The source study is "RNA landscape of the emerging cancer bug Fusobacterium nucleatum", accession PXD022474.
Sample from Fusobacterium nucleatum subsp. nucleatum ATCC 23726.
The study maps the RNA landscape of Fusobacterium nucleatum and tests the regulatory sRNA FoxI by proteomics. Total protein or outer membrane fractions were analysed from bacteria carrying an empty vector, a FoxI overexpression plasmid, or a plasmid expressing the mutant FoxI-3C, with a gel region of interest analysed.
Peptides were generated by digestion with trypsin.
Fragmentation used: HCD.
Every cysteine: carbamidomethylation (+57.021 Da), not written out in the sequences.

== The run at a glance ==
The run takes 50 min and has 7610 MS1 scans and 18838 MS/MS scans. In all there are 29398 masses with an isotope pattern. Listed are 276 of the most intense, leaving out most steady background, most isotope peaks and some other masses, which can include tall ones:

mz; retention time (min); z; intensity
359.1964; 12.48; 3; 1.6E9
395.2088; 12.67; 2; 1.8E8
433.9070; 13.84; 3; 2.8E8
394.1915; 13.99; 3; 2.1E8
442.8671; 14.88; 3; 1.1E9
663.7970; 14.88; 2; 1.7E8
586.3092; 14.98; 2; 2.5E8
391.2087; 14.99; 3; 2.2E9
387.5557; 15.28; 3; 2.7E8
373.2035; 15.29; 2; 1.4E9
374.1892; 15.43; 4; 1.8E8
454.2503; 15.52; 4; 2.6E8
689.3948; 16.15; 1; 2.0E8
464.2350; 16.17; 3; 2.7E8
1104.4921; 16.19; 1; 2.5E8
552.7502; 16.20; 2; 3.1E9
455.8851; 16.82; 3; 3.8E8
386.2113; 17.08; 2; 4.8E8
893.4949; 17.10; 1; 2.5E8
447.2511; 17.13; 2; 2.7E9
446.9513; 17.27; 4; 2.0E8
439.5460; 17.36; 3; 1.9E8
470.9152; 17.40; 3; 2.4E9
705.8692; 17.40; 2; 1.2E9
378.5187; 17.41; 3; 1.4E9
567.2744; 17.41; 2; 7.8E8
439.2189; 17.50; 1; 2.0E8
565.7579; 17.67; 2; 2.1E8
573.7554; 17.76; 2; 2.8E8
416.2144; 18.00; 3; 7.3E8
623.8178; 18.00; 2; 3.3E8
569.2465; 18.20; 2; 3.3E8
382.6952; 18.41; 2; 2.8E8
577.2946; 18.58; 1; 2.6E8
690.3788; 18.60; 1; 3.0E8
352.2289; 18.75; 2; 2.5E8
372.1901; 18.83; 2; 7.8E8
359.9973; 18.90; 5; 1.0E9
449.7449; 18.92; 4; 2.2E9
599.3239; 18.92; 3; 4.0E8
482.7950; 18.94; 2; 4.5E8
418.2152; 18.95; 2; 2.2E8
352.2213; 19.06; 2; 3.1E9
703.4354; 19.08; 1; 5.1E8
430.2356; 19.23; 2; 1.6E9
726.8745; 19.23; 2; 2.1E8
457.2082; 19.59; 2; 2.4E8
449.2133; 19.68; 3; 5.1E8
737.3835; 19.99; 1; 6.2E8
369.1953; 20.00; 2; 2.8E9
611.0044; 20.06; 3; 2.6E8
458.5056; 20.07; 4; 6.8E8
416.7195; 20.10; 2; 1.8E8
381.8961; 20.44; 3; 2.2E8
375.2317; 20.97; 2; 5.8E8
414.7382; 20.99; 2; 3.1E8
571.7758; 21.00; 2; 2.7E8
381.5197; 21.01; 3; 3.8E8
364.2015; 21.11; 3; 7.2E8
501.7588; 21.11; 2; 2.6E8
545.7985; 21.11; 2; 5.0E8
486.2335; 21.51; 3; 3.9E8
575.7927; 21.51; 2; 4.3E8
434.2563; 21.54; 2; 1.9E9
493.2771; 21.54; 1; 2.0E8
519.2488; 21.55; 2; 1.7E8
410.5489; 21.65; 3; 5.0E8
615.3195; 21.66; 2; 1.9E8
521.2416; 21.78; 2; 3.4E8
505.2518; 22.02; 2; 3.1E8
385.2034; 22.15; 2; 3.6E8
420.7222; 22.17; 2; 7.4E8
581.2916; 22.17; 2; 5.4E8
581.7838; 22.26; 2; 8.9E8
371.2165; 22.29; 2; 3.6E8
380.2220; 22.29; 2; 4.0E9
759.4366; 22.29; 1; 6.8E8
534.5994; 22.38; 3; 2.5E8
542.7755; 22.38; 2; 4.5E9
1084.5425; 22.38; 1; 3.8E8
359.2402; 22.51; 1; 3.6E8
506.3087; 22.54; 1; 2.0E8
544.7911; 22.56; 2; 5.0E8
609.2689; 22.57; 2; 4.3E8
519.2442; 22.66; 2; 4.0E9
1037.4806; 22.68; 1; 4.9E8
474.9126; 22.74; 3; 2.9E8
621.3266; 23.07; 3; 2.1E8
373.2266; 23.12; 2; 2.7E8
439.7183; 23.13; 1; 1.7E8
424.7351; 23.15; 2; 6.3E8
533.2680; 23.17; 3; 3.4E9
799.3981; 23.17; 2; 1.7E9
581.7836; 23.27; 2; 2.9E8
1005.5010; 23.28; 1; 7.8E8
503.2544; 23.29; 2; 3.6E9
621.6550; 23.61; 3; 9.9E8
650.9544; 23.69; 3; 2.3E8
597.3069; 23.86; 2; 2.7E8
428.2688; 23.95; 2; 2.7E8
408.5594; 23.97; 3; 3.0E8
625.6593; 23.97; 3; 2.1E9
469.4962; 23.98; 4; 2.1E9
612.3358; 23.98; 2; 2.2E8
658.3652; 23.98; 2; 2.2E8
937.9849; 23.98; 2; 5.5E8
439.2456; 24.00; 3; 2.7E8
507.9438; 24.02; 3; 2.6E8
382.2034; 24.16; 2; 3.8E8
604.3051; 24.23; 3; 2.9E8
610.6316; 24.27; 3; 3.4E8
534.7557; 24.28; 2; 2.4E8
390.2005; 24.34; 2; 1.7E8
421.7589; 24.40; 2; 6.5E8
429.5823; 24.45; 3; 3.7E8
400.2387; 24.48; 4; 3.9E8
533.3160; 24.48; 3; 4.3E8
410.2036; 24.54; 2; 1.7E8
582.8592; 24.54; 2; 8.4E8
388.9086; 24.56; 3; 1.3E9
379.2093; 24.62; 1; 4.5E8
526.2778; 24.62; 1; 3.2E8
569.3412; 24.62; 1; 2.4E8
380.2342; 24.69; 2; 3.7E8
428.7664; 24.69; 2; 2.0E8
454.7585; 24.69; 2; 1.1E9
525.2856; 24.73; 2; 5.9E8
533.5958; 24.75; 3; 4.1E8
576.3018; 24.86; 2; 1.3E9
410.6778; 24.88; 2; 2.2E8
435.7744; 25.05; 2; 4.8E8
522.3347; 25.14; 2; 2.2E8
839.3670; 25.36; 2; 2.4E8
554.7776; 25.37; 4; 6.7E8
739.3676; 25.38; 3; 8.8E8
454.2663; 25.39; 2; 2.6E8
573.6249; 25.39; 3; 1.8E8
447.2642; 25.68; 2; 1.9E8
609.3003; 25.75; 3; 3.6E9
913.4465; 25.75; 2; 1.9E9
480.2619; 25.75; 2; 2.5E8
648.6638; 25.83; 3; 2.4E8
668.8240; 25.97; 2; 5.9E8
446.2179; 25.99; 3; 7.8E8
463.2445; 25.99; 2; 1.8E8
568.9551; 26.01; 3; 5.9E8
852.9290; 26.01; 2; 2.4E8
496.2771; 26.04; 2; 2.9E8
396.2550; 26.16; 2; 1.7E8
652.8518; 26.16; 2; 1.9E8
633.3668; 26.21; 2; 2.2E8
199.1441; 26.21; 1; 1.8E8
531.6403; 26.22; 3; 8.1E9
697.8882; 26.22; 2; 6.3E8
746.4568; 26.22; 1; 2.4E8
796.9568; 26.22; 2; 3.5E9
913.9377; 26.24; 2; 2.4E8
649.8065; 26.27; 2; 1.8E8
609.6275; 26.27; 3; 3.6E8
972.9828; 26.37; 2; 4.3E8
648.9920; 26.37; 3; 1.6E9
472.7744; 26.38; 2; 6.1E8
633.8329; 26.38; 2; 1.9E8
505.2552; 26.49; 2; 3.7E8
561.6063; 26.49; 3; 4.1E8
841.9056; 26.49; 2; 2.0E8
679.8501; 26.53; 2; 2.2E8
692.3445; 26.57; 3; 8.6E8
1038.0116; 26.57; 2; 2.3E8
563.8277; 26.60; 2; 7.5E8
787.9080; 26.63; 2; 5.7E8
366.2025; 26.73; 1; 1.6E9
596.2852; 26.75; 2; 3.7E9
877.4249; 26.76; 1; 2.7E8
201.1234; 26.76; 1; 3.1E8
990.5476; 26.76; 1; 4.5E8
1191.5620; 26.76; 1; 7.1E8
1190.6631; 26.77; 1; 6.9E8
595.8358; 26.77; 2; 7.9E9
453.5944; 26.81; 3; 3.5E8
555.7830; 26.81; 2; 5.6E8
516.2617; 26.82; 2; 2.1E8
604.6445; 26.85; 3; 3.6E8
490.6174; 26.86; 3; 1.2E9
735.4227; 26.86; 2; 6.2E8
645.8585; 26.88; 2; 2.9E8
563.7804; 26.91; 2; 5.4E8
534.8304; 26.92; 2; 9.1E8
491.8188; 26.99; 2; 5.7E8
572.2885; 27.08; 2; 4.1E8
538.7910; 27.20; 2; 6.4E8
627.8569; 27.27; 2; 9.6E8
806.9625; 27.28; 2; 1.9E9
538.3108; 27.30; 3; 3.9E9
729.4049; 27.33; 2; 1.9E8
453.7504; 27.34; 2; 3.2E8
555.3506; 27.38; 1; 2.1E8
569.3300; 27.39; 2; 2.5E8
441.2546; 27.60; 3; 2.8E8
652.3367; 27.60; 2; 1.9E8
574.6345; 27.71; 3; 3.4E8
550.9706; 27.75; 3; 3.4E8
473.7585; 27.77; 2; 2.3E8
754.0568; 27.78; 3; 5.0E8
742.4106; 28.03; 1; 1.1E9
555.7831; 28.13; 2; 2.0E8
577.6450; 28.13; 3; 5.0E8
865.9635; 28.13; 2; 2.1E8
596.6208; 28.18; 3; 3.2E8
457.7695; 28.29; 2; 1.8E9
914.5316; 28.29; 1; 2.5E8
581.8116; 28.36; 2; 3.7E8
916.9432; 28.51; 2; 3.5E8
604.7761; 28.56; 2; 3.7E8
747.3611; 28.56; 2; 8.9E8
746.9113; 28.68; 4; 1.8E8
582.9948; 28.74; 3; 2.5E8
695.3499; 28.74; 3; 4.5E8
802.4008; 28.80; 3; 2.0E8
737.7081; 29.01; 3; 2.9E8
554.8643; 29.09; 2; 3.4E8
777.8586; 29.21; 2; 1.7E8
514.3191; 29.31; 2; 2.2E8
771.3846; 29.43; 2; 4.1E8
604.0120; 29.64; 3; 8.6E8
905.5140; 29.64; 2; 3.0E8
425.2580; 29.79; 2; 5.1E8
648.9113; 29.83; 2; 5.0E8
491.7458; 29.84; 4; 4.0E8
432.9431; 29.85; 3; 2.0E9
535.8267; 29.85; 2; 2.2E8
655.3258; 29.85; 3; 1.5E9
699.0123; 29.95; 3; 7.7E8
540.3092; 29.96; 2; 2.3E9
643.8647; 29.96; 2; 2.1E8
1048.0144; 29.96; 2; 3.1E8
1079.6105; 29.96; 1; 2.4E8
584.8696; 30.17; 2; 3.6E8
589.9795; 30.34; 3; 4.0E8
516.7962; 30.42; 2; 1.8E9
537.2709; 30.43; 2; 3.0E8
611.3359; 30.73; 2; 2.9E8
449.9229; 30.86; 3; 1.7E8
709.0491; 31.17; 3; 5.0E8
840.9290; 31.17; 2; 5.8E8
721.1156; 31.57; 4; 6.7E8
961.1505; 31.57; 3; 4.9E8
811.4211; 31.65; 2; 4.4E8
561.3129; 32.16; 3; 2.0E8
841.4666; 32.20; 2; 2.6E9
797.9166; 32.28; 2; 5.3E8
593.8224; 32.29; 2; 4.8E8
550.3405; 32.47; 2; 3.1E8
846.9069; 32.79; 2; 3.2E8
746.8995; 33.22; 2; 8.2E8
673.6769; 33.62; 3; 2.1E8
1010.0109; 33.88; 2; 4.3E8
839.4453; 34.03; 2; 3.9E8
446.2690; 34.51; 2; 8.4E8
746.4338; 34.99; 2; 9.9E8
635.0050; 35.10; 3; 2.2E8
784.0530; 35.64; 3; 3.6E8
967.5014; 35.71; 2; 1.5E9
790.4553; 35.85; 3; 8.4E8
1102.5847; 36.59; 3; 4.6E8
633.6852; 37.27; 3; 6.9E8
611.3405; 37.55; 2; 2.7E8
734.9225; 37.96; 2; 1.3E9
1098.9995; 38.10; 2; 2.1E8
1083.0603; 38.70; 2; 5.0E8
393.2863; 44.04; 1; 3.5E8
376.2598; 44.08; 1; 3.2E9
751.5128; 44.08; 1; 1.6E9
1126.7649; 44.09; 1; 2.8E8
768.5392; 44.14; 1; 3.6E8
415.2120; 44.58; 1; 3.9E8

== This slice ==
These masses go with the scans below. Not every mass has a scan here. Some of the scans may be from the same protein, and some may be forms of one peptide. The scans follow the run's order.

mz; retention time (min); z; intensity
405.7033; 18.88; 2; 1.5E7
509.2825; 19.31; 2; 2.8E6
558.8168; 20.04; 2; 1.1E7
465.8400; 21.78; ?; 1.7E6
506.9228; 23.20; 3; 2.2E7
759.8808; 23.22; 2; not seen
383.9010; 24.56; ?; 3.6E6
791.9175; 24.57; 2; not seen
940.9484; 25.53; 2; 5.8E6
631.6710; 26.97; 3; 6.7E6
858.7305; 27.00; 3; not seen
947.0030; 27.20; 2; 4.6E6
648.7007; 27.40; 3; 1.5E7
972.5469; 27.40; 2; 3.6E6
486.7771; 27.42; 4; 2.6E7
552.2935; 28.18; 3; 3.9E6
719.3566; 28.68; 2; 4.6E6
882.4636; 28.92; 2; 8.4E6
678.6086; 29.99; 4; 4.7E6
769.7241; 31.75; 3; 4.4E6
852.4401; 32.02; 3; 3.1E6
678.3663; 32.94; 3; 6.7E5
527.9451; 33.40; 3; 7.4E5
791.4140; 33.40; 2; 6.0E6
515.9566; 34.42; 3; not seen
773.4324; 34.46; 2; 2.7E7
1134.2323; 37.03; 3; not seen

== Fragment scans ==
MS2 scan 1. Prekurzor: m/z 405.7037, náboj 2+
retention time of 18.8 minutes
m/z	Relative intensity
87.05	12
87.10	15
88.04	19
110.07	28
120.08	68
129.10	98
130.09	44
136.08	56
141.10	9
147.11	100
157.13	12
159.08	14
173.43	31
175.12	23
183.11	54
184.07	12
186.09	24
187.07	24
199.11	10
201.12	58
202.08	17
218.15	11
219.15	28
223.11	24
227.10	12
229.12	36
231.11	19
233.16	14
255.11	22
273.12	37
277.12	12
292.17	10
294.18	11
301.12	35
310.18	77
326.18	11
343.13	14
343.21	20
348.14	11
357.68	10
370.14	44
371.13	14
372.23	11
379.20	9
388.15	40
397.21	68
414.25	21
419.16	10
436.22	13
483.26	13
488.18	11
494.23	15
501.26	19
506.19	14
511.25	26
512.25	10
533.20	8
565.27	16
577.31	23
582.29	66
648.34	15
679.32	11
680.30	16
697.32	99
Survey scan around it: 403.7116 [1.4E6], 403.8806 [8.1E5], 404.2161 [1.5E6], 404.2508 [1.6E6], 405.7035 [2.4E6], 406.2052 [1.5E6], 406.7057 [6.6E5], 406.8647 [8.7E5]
Leading candidate: LDANSYK (very strong)
Peak annotations: 147.11 y1, 310.18 y2, 397.21 y3, 511.25 y4, 582.29 y5, 697.32 y6, 229.12 b2, 129.10 y1-H2O, 130.09 y1-NH3, 292.17 y2-H2O, 379.20 y3-H2O, 494.23 y4-NH3, 565.27 y5-NH3, 201.12 a2, 255.11 int ANS-H2O, 273.12 int ANS, 301.12 int DAN, 388.15 int DANS, 87.05 immonium N, 88.04 immonium D, 136.08 immonium Y

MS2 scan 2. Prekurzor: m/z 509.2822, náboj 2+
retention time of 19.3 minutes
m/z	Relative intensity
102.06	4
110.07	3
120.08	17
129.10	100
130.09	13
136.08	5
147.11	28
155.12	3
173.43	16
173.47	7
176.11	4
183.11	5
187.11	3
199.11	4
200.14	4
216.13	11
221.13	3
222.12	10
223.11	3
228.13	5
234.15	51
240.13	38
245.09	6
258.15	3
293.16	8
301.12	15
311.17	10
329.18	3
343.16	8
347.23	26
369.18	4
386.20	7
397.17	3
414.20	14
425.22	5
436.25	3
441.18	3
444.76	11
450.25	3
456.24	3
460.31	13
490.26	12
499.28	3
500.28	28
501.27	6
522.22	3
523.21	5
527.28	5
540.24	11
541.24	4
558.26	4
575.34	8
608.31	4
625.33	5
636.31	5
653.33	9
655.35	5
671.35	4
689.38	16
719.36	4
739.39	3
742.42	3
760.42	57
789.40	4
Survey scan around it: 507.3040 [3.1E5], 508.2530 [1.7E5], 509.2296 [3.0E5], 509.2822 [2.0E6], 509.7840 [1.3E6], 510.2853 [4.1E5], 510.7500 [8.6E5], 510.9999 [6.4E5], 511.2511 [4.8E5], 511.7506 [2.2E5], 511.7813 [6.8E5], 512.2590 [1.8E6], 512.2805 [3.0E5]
Leading candidate: EKANDILSK (very strong)
Peak annotations: 147.11 y1, 234.15 y2, 347.23 y3, 460.31 y4, 575.34 y5, 689.38 y6, 760.42 y7, 444.76 y8++, 258.15 b2, 329.18 b3, 129.10 y1-H2O, 130.09 y1-NH3, 216.13 y2-H2O, 742.42 y7-H2O, 436.25 y8-NH3++, 240.13 b2-H2O, 311.17 b3-H2O, 425.22 b4-H2O, 540.24 b5-H2O, 653.33 b6-H2O, 102.06 a1, 500.28 p-H2O++, 200.14 int KA, 301.12 int AND, 343.16 int NDI, 414.20 int ANDI

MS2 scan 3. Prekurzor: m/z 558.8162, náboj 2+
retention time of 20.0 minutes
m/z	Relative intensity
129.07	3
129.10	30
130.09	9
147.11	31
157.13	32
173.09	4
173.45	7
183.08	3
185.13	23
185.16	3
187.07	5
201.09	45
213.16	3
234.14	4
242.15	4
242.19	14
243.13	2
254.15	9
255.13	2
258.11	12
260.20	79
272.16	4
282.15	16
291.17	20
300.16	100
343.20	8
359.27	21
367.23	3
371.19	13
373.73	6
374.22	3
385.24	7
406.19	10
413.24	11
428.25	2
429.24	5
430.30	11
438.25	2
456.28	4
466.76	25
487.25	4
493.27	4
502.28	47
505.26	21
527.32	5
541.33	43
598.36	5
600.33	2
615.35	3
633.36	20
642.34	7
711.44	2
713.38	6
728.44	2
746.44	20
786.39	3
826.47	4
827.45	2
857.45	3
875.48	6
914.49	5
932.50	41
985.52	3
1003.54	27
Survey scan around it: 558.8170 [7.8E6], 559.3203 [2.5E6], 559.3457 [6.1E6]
Leading candidate: IAGELKVDGSK (very strong)
Peak annotations: 147.11 y1, 234.14 y2, 291.17 y3, 406.19 y4, 505.26 y5, 633.36 y6, 746.44 y7, 373.73 y7++, 875.48 y8, 438.25 y8++, 932.50 y9, 466.76 y9++, 1003.54 y10, 502.28 y10++, 185.13 b2, 242.15 b3, 371.19 b4, 711.44 b7, 826.47 b8, 129.10 y1-H2O, 130.09 y1-NH3, 487.25 y5-H2O, 615.35 y6-H2O, 728.44 y7-H2O, 429.24 y8-H2O++, 914.49 y9-H2O, 985.52 y10-H2O, 493.27 y10-H2O++, 157.13 a2, 343.20 a4, 129.07 int AG, 187.07 int GE, 242.19 int LK, 243.13 int EL, 258.11 int AGE, 282.15 int GEL-H2O, 300.16 int GEL, 428.25 int GELK, 456.28 int LKVD

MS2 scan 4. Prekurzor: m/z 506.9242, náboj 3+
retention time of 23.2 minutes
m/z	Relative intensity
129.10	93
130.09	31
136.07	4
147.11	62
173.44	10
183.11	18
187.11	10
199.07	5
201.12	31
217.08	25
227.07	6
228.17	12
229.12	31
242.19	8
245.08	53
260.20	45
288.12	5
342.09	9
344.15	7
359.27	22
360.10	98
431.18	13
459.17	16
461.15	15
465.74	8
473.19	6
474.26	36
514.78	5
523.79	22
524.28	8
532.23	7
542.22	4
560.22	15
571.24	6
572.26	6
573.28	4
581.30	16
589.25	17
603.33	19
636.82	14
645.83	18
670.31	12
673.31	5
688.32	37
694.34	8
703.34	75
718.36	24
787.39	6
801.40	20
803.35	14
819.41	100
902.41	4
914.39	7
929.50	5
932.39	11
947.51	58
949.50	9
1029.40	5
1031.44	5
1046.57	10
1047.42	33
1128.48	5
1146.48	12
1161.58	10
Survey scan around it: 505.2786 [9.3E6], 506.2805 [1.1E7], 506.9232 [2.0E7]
Leading candidate: IDEDVKTDEDVLK (very strong)
Peak annotations: 147.11 y1, 260.20 y2, 359.27 y3, 603.33 y5, 718.36 y6, 819.41 y7, 947.51 y8, 1046.57 y9, 523.79 y9++, 581.30 y10++, 645.83 y11++, 703.34 y12++, 229.12 b2, 473.19 b4, 572.26 b5, 801.40 b7, 129.10 y1-H2O, 130.09 y1-NH3, 242.19 y2-H2O, 929.50 y8-H2O, 465.74 y8-NH3++, 514.78 y9-H2O++, 636.82 y11-H2O++, 694.34 y12-H2O++, 201.12 a2, 199.07 int TD-H2O, 217.08 int TD, 227.07 int DE-H2O, 228.17 int VK, 245.08 int DE, 342.09 int DED-H2O, 344.15 int EDV, 360.10 int DED, 459.17 int DEDV, 461.15 int TDED

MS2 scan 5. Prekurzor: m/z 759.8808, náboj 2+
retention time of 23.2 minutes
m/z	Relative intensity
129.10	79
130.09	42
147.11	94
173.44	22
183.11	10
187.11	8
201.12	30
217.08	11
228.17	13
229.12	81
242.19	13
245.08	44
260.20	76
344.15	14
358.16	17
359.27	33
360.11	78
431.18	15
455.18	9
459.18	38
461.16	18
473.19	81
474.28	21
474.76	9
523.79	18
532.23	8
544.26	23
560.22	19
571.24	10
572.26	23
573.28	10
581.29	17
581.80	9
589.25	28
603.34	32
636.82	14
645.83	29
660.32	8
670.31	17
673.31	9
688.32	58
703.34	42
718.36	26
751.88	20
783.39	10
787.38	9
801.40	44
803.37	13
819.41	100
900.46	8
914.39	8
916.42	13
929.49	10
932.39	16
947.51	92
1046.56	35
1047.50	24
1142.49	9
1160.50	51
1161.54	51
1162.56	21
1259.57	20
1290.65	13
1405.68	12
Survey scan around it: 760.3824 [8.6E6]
Same neutral mass as scan 4, at another charge and at about the same time. The peaks in common include scan 4's y3, y5, y6, y7, y8, y9++, y11++ and y12++.
Leading candidate: IDEDVKTDEDVLK (very strong)
Peak annotations: 147.11 y1, 260.20 y2, 359.27 y3, 603.34 y5, 718.36 y6, 819.41 y7, 947.51 y8, 523.79 y9++, 1290.65 y11, 645.83 y11++, 1405.68 y12, 703.34 y12++, 229.12 b2, 358.16 b3, 473.19 b4, 572.26 b5, 801.40 b7, 916.42 b8, 1160.50 b10, 1259.57 b11, 129.10 y1-H2O, 130.09 y1-NH3, 242.19 y2-H2O, 636.82 y11-H2O++, 455.18 b4-H2O, 783.39 b7-H2O, 1142.49 b10-H2O, 201.12 a2, 544.26 a5, 217.08 int TD, 228.17 int VK, 245.08 int DE, 344.15 int EDV, 360.11 int DED, 459.18 int DEDV, 461.16 int TDED

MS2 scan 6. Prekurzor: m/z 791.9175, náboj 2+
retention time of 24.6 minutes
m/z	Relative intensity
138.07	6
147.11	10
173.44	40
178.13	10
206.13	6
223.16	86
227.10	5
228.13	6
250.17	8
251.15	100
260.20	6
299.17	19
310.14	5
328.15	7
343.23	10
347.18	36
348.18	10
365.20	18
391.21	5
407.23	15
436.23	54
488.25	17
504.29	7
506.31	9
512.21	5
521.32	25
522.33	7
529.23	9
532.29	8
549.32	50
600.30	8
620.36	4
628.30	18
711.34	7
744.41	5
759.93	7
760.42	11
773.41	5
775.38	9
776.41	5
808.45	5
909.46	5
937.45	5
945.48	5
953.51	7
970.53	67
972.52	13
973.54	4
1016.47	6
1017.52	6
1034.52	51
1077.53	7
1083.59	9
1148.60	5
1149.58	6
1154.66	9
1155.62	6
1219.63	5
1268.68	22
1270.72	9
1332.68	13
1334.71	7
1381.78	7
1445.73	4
Leading candidate: HLNALPETSNVM[Oxidation]LK (very strong)
Peak annotations: 147.11 y1, 260.20 y2, 407.23 y3, 506.31 y4, 1034.52 y9, 1332.68 y12, 251.15 b2, 365.20 b3, 436.23 b4, 549.32 b5, 1077.53 b10, 343.23 y3-CH4SO, 970.53 y9-CH4SO, 1268.68 y12-CH4SO, 347.18 b3-H2O, 532.29 b5-NH3, 945.48 b9-H2O, 223.16 a2, 521.32 a5, 227.10 int PE, 228.13 int LN, 299.17 int LNA, 310.14 int PET-H2O, 328.15 int PET, 529.23 int PETSN, 628.30 int PETSNV

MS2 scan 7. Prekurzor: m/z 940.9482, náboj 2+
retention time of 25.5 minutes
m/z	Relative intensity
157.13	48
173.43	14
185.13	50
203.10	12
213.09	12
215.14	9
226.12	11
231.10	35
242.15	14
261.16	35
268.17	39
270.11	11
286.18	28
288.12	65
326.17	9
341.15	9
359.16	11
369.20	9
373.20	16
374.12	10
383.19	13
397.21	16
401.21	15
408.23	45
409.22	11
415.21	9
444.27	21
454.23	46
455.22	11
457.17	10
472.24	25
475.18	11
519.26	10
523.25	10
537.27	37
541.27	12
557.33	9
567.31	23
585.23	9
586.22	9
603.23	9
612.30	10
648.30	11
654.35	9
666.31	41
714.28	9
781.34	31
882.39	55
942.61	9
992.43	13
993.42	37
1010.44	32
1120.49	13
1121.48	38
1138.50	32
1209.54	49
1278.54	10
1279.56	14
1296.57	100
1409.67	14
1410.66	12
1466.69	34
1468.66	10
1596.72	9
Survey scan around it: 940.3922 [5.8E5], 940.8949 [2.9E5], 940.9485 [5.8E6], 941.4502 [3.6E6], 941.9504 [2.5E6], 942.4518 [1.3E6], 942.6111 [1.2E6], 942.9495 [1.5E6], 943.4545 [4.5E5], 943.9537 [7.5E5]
Leading candidate: ALTEGLSAQQTDEEFNK (very strong)
Peak annotations: 261.16 y2, 408.23 y3, 537.27 y4, 666.31 y5, 781.34 y6, 882.39 y7, 1010.44 y8, 1138.50 y9, 1209.54 y10, 1296.57 y11, 1466.69 y13, 185.13 b2, 286.18 b3, 472.24 b5, 519.26 y4-H2O, 648.30 y5-H2O, 992.43 y8-H2O, 993.42 y8-NH3, 1120.49 y9-H2O, 1121.48 y9-NH3, 1279.56 y11-NH3, 268.17 b3-H2O, 397.21 b4-H2O, 454.23 b5-H2O, 567.31 b6-H2O, 654.35 b7-H2O, 157.13 a2, 203.10 int TE-CO, 213.09 int TE-H2O, 215.14 int LT, 231.10 int TE, 270.11 int TEG-H2O, 288.12 int TEG, 401.21 int LTEG

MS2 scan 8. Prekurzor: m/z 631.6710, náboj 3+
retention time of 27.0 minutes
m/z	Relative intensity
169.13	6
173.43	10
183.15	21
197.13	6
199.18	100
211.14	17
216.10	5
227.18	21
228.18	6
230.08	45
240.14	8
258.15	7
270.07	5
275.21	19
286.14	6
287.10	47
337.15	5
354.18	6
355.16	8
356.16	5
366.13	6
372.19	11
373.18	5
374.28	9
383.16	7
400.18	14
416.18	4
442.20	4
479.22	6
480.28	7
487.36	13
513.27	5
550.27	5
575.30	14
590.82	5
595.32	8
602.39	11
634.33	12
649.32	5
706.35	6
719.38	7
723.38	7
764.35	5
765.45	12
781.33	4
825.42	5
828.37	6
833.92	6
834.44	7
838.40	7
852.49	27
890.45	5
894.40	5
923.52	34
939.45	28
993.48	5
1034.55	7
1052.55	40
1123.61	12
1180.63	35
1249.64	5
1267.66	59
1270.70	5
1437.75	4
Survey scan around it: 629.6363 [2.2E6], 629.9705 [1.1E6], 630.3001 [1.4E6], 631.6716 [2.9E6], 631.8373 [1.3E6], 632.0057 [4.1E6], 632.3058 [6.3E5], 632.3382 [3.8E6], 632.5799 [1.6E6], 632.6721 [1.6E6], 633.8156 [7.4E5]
Leading candidate: IINN[Deamidated]GLSGAEASYDLVKK (moderate); IIN[Deamidated]NGLSGAEASYDLVKK (very weak)
The site of the modification is ambiguous.
Peak annotations, assuming the first: 275.21 y2, 374.28 y3, 487.36 y4, 602.39 y5, 765.45 y6, 852.49 y7, 923.52 y8, 1052.55 y9, 1123.61 y10, 1180.63 y11, 590.82 y11++, 1267.66 y12, 634.33 y12++, 1437.75 y14, 719.38 y14++, 833.92 y16++, 890.45 y17++, 227.18 b2, 513.27 b5, 1034.55 y9-H2O, 1249.64 y12-H2O, 825.42 y16-NH3++, 199.18 a2, 216.10 int SGA, 230.08 int NN[Deamidated], 240.14 int GLS-H2O, 258.15 int GLS, 286.14 int N[Deamidated]GL, 287.10 int NN[Deamidated]G, 366.13 int SYD, 400.18 int INN[Deamidated]G

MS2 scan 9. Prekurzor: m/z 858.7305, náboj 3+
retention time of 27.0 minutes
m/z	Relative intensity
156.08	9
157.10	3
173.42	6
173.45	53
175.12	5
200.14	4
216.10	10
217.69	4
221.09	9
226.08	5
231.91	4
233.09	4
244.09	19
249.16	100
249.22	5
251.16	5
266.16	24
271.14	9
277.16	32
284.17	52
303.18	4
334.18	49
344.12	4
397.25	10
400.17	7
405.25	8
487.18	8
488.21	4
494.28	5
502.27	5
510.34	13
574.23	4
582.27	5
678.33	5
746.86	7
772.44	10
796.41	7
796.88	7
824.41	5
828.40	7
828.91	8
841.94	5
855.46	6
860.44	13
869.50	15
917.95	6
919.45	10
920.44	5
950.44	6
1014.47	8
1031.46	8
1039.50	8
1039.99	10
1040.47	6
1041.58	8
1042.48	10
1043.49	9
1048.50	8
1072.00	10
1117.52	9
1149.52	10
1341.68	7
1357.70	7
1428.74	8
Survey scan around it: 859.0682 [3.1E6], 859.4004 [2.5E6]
Leading candidate: LYGVNENEYSNDKEM[Oxidation]FDLIHK (very strong)
Peak annotations: 284.17 y2, 397.25 y3, 510.34 y4, 772.44 y6, 919.45 y7, 1048.50 y8, 746.86 y12++, 828.40 y13++, 1014.47 y16++, 1149.52 y19++, 277.16 b2, 334.18 b3, 266.16 y2-H2O, 1341.68 y11-CH4SO, 249.16 a2, 157.10 int GV, 216.10 int NE-CO, 221.09 int YG, 226.08 int NE-H2O, 244.09 int NE, 487.18 int NENE, 828.91 y13++ isotope

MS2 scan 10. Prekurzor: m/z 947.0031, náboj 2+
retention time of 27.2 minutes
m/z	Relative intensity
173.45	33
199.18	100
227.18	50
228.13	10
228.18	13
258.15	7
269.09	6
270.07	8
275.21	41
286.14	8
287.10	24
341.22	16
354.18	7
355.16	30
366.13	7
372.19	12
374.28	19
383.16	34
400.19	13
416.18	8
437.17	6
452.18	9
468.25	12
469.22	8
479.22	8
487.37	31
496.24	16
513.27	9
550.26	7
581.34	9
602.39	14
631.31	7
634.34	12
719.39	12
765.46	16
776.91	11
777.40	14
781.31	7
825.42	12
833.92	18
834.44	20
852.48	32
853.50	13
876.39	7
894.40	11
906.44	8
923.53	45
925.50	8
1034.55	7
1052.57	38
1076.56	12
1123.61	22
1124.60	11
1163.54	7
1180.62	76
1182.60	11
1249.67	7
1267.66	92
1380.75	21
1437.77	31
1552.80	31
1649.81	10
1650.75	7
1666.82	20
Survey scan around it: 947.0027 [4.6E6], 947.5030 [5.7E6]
Leading candidate: IINN[Deamidated]GLSGAEASYDLVKK (very strong)
Peak annotations: 275.21 y2, 374.28 y3, 487.37 y4, 602.39 y5, 765.46 y6, 852.48 y7, 923.53 y8, 1052.57 y9, 1123.61 y10, 1180.62 y11, 1267.66 y12, 634.34 y12++, 1380.75 y13, 1437.77 y14, 719.39 y14++, 1552.80 y15, 776.91 y15++, 1666.82 y16, 833.92 y16++, 227.18 b2, 341.22 b3, 513.27 b5, 1034.55 y9-H2O, 1249.67 y12-H2O, 1649.81 y16-NH3, 825.42 y16-NH3++, 496.24 b5-NH3, 199.18 a2, 258.15 int GLS, 286.14 int N[Deamidated]GL, 287.10 int NN[Deamidated]G, 366.13 int SYD, 437.17 int ASYD

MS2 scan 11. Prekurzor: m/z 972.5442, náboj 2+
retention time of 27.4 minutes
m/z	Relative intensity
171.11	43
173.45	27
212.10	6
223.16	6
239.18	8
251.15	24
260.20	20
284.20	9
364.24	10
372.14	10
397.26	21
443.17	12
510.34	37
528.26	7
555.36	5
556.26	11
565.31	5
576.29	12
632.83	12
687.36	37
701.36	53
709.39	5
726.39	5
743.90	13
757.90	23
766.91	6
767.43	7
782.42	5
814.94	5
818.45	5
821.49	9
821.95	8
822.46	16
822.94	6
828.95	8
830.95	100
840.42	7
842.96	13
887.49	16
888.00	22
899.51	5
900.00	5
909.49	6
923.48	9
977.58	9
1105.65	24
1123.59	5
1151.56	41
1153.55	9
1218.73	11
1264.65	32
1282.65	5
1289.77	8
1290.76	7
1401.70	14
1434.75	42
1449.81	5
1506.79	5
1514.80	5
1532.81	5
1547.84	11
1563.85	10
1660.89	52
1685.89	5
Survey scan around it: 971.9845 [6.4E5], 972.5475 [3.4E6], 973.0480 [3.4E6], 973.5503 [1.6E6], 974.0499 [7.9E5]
Leading candidate: VALPGGCAIGARPVDLHLK (very strong)
Peak annotations: 260.20 y2, 397.26 y3, 510.34 y4, 821.49 y7, 977.58 y8, 1105.65 y10, 1218.73 y11, 1289.77 y12, 1449.81 y13, 1563.85 y15, 782.42 y15++, 1660.89 y16, 830.95 y16++, 887.49 y17++, 171.11 b2, 284.20 b3, 1123.59 b12, 1434.75 b15, 1547.84 b16, 842.96 b17++, 899.51 b18++, 821.95 y16-H2O++, 212.10 int PGG, 223.16 int LH-CO, 251.15 int LH, 364.24 int LHL, 372.14 int PGGC, 443.17 int PGGCA, 556.26 int PGGCAI, 888.00 y17++ isotope

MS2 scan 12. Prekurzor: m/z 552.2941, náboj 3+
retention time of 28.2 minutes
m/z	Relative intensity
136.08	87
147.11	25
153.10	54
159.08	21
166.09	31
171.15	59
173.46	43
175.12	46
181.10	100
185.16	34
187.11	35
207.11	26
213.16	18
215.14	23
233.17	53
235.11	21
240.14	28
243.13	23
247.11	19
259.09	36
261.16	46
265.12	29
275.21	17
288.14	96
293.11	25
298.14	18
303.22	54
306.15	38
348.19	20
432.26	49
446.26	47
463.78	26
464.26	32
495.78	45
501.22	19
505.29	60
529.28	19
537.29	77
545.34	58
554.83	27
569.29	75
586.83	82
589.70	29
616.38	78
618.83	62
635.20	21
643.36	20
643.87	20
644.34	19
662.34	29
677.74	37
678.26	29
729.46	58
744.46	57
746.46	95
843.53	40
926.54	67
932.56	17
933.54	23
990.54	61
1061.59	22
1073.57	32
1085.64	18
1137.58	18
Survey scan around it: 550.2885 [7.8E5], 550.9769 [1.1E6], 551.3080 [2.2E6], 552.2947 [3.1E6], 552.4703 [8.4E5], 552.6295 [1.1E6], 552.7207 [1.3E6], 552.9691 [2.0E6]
Leading candidate: ASFLVM[Oxidation]GGM[Oxidation]LAIEKR (very strong)
Peak annotations: 175.12 y1, 303.22 y2, 432.26 y3, 545.34 y4, 616.38 y5, 729.46 y6, 990.54 y9, 495.78 y9++, 1137.58 y10, 569.29 y10++, 618.83 y11++, 159.08 b2, 306.15 b3, 926.54 y9-CH4SO, 463.78 y9-CH4SO++, 1073.57 y10-CH4SO, 537.29 y10-CH4SO++, 586.83 y11-CH4SO++, 288.14 b3-H2O, 348.19 int SFL

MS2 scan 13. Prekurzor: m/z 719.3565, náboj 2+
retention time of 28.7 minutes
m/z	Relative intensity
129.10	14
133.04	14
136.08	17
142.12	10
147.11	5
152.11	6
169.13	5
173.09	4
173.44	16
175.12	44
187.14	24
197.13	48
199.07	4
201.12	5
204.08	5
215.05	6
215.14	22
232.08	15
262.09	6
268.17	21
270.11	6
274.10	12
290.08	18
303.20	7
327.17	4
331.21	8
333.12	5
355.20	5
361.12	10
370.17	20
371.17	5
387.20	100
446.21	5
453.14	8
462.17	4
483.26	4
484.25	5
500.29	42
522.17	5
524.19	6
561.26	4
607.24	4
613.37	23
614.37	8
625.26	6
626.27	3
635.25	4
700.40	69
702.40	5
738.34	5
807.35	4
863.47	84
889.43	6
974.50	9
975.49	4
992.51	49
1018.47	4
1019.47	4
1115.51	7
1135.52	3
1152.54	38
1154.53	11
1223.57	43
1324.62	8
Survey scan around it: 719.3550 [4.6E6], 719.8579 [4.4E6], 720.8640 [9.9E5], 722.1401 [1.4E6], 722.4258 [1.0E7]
Leading candidate: LTACEYSIIPDR (very strong)
Peak annotations: 175.12 y1, 387.20 y3, 500.29 y4, 613.37 y5, 700.40 y6, 863.47 y7, 992.51 y8, 1152.54 y9, 1223.57 y10, 1324.62 y11, 215.14 b2, 446.21 b4, 370.17 y3-NH3, 483.26 y4-NH3, 974.50 y8-H2O, 975.49 y8-NH3, 1135.52 y9-NH3, 197.13 b2-H2O, 268.17 b3-H2O, 807.35 b7-H2O, 187.14 a2, 173.09 int TA, 201.12 int SI, 204.08 int AC-CO, 232.08 int AC, 262.09 int CE-CO, 290.08 int CE, 333.12 int TAC, 361.12 int ACE, 453.14 int CEY, 462.17 int TACE, 133.04 immonium C(cam), 136.08 immonium Y

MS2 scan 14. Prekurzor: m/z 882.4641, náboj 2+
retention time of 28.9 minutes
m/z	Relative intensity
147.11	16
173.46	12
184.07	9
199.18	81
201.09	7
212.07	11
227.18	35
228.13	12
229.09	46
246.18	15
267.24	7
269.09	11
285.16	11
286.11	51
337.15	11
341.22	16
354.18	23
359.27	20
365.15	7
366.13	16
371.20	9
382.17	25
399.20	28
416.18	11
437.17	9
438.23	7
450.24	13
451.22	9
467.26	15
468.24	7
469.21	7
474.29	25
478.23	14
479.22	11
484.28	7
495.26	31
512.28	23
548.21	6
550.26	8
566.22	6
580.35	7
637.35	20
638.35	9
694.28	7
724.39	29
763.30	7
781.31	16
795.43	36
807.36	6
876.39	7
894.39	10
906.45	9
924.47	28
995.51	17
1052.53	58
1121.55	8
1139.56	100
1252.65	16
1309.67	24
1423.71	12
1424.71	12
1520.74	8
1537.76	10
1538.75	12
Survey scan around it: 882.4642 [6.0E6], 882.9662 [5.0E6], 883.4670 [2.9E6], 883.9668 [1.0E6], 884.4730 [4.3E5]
Relative to scan 10, this peptide measures about 129.08 Da lighter. Shared peaks include scan 10's b2 and b3. Moved by the same mass: that scan's y15 to 1423.71 (y14 here), y16 to 1537.76 (y15 here).
Leading candidate: IINNGLSGAEASYDLVK (very strong)
Peak annotations: 147.11 y1, 246.18 y2, 359.27 y3, 474.29 y4, 637.35 y5, 724.39 y6, 795.43 y7, 924.47 y8, 995.51 y9, 1052.53 y10, 1139.56 y11, 1252.65 y12, 1309.67 y13, 1423.71 y14, 1537.76 y15, 227.18 b2, 341.22 b3, 512.28 b5, 906.45 y8-H2O, 1121.55 y11-H2O, 1520.74 y15-NH3, 438.23 b4-NH3, 495.26 b5-NH3, 199.18 a2, 228.13 int IN, 229.09 int NN, 285.16 int NGL, 286.11 int NNG, 366.13 int SYD, 399.20 int INNG, 437.17 int ASYD, 1424.71 y14 isotope, 1538.75 y15 isotope

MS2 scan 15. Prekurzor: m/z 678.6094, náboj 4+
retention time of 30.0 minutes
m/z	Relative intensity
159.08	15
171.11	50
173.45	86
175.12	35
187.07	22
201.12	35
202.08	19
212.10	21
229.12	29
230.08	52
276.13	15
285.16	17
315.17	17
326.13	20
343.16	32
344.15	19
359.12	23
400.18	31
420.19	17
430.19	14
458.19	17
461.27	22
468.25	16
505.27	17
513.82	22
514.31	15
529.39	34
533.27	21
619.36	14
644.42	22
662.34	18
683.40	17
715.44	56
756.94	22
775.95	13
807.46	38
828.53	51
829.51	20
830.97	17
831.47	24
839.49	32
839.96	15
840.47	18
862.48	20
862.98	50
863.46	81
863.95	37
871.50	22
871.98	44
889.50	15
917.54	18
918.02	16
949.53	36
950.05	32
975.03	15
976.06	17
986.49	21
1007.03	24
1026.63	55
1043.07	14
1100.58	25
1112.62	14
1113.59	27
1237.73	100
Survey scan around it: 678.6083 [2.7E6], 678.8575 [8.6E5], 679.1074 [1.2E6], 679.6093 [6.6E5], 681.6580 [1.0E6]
Leading candidate: GLNDLDADGVQTM[Oxidation]KPNPTLADLLKR (very strong)
Peak annotations: 175.12 y1, 529.39 y4, 644.42 y5, 715.44 y6, 828.53 y7, 1026.63 y9, 513.82 y9++, 1237.73 y11, 619.36 y11++, 683.40 y12++, 756.94 y13++, 807.46 y14++, 871.50 y15++, 949.53 y17++, 1007.03 y18++, 171.11 b2, 285.16 b3, 400.18 b4, 839.49 y15-CH4SO++, 862.48 y15-H2O++, 862.98 y15-NH3++, 343.16 int LND, 458.19 int NDLD

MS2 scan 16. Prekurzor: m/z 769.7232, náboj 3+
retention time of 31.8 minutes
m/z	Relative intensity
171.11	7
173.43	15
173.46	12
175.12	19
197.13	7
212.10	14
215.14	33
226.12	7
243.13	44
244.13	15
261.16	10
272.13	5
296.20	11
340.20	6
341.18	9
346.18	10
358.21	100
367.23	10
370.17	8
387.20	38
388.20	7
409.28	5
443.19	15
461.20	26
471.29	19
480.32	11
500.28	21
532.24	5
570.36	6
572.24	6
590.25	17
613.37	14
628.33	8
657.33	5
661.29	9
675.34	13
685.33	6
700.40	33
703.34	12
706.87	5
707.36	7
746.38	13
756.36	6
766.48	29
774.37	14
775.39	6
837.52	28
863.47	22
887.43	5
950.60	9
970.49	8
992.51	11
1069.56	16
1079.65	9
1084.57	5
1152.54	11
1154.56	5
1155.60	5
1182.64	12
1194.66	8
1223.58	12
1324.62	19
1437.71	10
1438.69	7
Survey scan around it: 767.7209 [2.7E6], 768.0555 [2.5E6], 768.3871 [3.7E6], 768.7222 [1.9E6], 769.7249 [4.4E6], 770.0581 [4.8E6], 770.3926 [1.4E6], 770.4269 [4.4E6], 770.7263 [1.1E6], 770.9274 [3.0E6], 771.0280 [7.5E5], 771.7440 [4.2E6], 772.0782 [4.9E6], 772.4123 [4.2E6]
Leading candidate: LEIDGVDKLTACEYSIIPDR (weak); IEIDGVDKLTACEYSIIPDR (weak)
These differ only by I and L, which have the same mass.
Peak annotations, assuming the first: 175.12 y1, 387.20 y3, 500.28 y4, 613.37 y5, 700.40 y6, 863.47 y7, 992.51 y8, 1152.54 y9, 1223.58 y10, 1324.62 y11, 1437.71 y12, 243.13 b2, 1084.57 b10, 1155.60 b11, 370.17 y3-NH3, 215.14 a2, 272.13 int DGV

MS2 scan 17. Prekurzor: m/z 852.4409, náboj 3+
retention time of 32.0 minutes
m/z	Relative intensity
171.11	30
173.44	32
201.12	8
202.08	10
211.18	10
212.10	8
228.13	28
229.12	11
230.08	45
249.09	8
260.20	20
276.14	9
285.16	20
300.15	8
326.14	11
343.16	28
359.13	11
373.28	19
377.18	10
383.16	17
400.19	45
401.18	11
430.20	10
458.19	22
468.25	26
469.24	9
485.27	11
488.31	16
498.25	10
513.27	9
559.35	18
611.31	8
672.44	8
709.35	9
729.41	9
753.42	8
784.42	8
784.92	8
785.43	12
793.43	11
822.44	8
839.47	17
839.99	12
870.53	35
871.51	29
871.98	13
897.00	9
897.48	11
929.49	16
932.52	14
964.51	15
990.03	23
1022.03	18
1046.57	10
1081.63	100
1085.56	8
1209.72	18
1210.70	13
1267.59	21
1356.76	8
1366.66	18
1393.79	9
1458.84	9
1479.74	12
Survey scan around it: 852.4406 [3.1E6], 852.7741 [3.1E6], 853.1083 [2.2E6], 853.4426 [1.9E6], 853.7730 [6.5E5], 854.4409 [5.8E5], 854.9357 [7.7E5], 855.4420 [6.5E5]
Compared with scan 15, the neutral mass is about 156.11 Da lighter. Shared peaks include that scan's b2, b3 and b4. Shifted by that mass: that scan's y4 to 373.28 (y3 here), y5 to 488.31 (y4 here), y6 to 559.35 (y5 here), y7 to 672.44 (y6 here), y9 to 870.53 (y8 here).
Leading candidate: GLNDLDADGVQTM[Oxidation]KPNPTLADLLK (very strong)
Peak annotations: 260.20 y2, 373.28 y3, 488.31 y4, 559.35 y5, 672.44 y6, 870.53 y8, 1081.63 y10, 1209.72 y11, 1356.76 y12, 729.41 y13++, 793.43 y14++, 964.51 y18++, 1022.03 y19++, 171.11 b2, 285.16 b3, 400.19 b4, 513.27 b5, 784.92 y14-NH3++, 932.52 y18-CH4SO++, 990.03 y19-CH4SO++, 383.16 b4-NH3, 485.27 a5, 201.12 int DL-CO, 202.08 int ND-CO, 212.10 int PN, 228.13 int LN, 229.12 int DL, 230.08 int ND, 249.09 int TM[Oxidation], 276.14 int M[Oxidation]K, 300.15 int LDA, 343.16 int LND, 458.19 int NDLD, 498.25 int PTLAD, 785.43 y14-NH3++ isotope

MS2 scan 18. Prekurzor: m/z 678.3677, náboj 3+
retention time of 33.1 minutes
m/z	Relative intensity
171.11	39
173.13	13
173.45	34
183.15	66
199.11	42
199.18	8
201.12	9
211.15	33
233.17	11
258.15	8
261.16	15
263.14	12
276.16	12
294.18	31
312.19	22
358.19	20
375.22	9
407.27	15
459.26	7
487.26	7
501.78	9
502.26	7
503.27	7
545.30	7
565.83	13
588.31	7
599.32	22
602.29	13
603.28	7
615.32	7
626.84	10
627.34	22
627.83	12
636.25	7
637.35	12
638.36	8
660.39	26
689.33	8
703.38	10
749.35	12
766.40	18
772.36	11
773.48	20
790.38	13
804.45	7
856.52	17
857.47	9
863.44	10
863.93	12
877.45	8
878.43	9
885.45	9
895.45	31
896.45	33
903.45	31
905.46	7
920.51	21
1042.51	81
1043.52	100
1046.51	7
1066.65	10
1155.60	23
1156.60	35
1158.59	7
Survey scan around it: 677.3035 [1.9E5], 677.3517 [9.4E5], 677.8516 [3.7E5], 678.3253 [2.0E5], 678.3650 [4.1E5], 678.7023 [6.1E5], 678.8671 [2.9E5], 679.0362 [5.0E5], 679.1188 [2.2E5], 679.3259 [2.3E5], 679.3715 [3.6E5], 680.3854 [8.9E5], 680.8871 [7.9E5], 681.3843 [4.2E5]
Leading candidate: VDGSKN[Deamidated]STLPIM[Oxidation]IATLVEK (moderate)
Peak annotations: 375.22 y3, 660.39 y6, 773.48 y7, 920.51 y8, 565.83 y10++, 487.26 b5, 903.45 b9, 258.15 y2-H2O, 856.52 y8-CH4SO, 1066.65 y10-CH4SO, 772.36 b8-H2O, 459.26 a5

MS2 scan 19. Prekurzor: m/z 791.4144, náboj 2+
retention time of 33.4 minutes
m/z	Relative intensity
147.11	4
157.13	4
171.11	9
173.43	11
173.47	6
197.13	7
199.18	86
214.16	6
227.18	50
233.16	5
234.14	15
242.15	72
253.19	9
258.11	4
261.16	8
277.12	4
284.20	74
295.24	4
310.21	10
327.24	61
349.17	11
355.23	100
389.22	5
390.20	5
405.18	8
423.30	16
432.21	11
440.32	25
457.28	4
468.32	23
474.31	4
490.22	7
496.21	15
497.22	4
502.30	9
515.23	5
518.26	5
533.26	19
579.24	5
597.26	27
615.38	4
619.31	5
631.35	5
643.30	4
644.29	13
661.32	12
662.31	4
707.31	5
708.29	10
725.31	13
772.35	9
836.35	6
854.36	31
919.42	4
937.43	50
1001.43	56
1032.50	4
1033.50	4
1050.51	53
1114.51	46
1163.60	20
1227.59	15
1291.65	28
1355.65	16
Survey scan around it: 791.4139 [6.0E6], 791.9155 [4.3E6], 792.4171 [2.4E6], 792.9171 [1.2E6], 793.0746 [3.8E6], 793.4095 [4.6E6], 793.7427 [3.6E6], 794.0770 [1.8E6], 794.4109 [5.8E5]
Leading candidate: ILGAILFEQTM[Oxidation]DSK (very strong)
Peak annotations: 147.11 y1, 234.14 y2, 349.17 y3, 496.21 y4, 597.26 y5, 725.31 y6, 854.36 y7, 1001.43 y8, 1114.51 y9, 1227.59 y10, 1355.65 y12, 227.18 b2, 284.20 b3, 355.23 b4, 468.32 b5, 432.21 y4-CH4SO, 533.26 y5-CH4SO, 661.32 y6-CH4SO, 707.31 y6-H2O, 708.29 y6-NH3, 836.35 y7-H2O, 937.43 y8-CH4SO, 1050.51 y9-CH4SO, 1163.60 y10-CH4SO, 1291.65 y12-CH4SO, 199.18 a2, 327.24 a4, 440.32 a5, 171.11 int LG, 233.16 int LF-CO, 242.15 int LGA, 258.11 int EQ, 261.16 int LF, 277.12 int FE, 390.20 int LFE, 518.26 int LFEQ

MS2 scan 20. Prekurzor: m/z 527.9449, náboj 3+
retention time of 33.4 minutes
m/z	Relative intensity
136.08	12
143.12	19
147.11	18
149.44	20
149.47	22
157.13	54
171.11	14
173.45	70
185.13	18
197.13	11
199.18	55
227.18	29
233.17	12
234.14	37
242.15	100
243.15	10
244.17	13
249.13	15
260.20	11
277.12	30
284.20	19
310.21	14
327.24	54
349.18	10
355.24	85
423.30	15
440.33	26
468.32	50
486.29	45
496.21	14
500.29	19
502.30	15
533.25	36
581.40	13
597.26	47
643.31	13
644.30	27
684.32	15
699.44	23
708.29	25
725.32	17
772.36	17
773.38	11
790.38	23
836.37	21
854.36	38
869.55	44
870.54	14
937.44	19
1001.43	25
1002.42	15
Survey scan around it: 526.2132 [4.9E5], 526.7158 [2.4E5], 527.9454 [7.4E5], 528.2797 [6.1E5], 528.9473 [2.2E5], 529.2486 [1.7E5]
The same neutral mass as scan 19, at another charge and at about the same time. The peaks in common include scan 19's y1, y2, y3, y4, y5, y6, y7 and y8.
Leading candidate: ILGAILFEQTM[Oxidation]DSK (very strong)
Peak annotations: 147.11 y1, 234.14 y2, 349.18 y3, 496.21 y4, 597.26 y5, 725.32 y6, 854.36 y7, 1001.43 y8, 227.18 b2, 284.20 b3, 355.24 b4, 468.32 b5, 581.40 b6, 708.29 y6-NH3, 199.18 a2, 327.24 a4, 440.33 a5, 242.15 int LGA

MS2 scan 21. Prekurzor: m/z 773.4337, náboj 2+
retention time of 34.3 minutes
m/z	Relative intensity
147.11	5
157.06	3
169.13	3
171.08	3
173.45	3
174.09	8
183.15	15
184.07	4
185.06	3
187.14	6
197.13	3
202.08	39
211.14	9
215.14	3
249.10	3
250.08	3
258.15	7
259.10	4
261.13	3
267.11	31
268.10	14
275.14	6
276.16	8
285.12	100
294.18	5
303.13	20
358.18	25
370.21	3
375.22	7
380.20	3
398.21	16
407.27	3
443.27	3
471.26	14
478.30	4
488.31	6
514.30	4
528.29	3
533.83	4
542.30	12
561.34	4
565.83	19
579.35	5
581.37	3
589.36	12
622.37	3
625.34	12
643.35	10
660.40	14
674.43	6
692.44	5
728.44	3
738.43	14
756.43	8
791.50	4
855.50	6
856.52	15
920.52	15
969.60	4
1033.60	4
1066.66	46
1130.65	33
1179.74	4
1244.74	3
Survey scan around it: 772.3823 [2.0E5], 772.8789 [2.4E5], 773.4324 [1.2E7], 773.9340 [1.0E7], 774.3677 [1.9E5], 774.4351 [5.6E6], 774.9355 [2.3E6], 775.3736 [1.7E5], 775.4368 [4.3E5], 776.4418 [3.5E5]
Leading candidate: NSTLPIM[Oxidation]IATLVEK (very strong)
Peak annotations: 147.11 y1, 276.16 y2, 375.22 y3, 488.31 y4, 589.36 y5, 660.40 y6, 920.52 y8, 1033.60 y9, 1130.65 y10, 565.83 y10++, 622.37 y11++, 202.08 b2, 303.13 b3, 258.15 y2-H2O, 856.52 y8-CH4SO, 969.60 y9-CH4SO, 1066.66 y10-CH4SO, 533.83 y10-CH4SO++, 1179.74 y11-CH4SO, 184.07 b2-H2O, 185.06 b2-NH3, 285.12 b3-H2O, 398.21 b4-H2O, 174.09 a2, 275.14 a3, 183.15 int LP-CO, 187.14 int TL-CO, 197.13 int TL-H2O, 211.14 int LP, 215.14 int TL, 261.13 int IM[Oxidation], 358.18 int PIM[Oxidation], 471.26 int LPIM[Oxidation], 542.30 int PIM[Oxidation]IA, 643.35 int PIM[Oxidation]IAT

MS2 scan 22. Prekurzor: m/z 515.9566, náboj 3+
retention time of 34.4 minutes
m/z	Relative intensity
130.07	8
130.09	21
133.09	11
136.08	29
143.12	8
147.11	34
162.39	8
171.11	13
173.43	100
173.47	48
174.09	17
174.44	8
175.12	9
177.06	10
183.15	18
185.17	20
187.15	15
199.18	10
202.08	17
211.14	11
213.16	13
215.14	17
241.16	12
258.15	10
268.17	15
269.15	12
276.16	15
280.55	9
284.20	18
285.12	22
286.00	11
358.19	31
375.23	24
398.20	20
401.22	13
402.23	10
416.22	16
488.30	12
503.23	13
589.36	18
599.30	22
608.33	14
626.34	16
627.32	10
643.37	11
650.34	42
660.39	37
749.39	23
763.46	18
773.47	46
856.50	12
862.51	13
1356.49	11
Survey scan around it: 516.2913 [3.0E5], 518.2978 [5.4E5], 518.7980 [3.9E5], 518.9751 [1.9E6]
The same neutral mass as scan 21, at another charge and at about the same time. The peaks in common include scan 21's b2, y1, y2, y3, y4, y5 and y6.
Leading candidate: NSTLPIM[Oxidation]IATLVEK (very strong)
Peak annotations: 147.11 y1, 276.16 y2, 375.23 y3, 488.30 y4, 589.36 y5, 660.39 y6, 773.47 y7, 202.08 b2, 416.22 b4, 626.34 b6, 130.09 y1-NH3, 258.15 y2-H2O, 130.07 y2-NH3++, 643.37 y6-NH3, 285.12 b3-H2O, 398.20 b4-H2O, 608.33 b6-H2O, 174.09 a2

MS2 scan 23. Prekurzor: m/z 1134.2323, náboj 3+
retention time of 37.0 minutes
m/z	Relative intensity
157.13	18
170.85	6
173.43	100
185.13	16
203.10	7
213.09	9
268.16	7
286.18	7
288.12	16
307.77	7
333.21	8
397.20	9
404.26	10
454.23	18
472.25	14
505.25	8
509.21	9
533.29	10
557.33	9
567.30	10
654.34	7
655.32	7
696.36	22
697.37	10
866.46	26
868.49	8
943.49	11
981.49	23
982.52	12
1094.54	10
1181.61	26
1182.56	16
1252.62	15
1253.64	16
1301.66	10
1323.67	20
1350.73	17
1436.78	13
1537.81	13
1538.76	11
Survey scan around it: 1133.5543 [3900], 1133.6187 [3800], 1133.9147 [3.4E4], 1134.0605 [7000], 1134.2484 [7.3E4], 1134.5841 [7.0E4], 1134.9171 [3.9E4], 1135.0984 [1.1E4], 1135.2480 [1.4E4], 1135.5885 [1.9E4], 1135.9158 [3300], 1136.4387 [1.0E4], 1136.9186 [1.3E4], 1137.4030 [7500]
Leading candidate: ALTEGLSAQQTDEEFNKTLAASIDGIYEASVK picked at isotope +1 (strong)
Peak annotations: 333.21 y3, 404.26 y4, 533.29 y5, 696.36 y6, 866.46 y8, 981.49 y9, 1181.61 y11, 1323.67 y13, 1436.78 y14, 1537.81 y15, 185.13 b2, 286.18 b3, 268.16 b3-H2O, 397.20 b4-H2O, 454.23 b5-H2O, 654.34 b7-H2O, 157.13 a2, 288.12 int TEG

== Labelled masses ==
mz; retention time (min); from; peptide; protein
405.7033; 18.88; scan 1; LDANSYK; murA
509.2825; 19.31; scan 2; EKANDILSK; fda
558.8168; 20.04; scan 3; IAGELKVDGSK; murA
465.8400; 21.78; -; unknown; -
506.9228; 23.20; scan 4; IDEDVKTDEDVLK; yhfE
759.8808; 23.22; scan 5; IDEDVKTDEDVLK; yhfE
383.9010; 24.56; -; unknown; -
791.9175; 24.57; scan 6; HLNALPETSNVM[Oxidation]LK; fda
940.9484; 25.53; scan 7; ALTEGLSAQQTDEEFNK; fda
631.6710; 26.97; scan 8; IINN[Deamidated]GLSGAEASYDLVKK (site uncertain); murA
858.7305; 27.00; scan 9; LYGVNENEYSNDKEM[Oxidation]FDLIHK; fda
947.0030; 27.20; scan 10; IINN[Deamidated]GLSGAEASYDLVKK; murA
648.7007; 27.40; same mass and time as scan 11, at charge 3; VALPGGCAIGARPVDLHLK; murA
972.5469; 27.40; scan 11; VALPGGCAIGARPVDLHLK; murA
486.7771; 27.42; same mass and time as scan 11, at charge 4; VALPGGCAIGARPVDLHLK; murA
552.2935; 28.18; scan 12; ASFLVM[Oxidation]GGM[Oxidation]LAIEKR; murA
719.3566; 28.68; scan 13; LTACEYSIIPDR; a variant or close relative of murA
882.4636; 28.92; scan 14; IINNGLSGAEASYDLVK; murA
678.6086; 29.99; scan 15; GLNDLDADGVQTM[Oxidation]KPNPTLADLLKR; fda
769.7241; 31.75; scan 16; LEIDGVDKLTACEYSIIPDR (I or L uncertain); a variant or close relative of murA
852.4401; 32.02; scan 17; GLNDLDADGVQTM[Oxidation]KPNPTLADLLK; fda
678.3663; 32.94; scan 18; VDGSKN[Deamidated]STLPIM[Oxidation]IATLVEK (uncertain); murA, if the peptide is right
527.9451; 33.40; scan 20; ILGAILFEQTM[Oxidation]DSK; fda
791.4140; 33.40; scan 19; ILGAILFEQTM[Oxidation]DSK; fda
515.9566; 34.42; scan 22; NSTLPIM[Oxidation]IATLVEK; murA
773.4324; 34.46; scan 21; NSTLPIM[Oxidation]IATLVEK; murA
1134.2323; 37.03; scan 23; ALTEGLSAQQTDEEFNKTLAASIDGIYEASVK picked at isotope +1; fda

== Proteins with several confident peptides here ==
- Scans 1, 3, 8, 10, 11, 12, 13, 14, 16, 21 and 22: 9 peptides of UDP-N-acetylglucosamine 1-carboxyvinyltransferase (murA, Q8RIQ1) or of its close relatives. Scan 18 may belong here too.
- Scans 2, 6, 7, 9, 15, 17, 19, 20 and 23: 8 peptides of Fructose-bisphosphate aldolase class 1 (fda, Q8RGH3). These scans cover residues 31-51, 67-80, 105-129, 200-213, 245-253 and 264-295 of its 295 residues.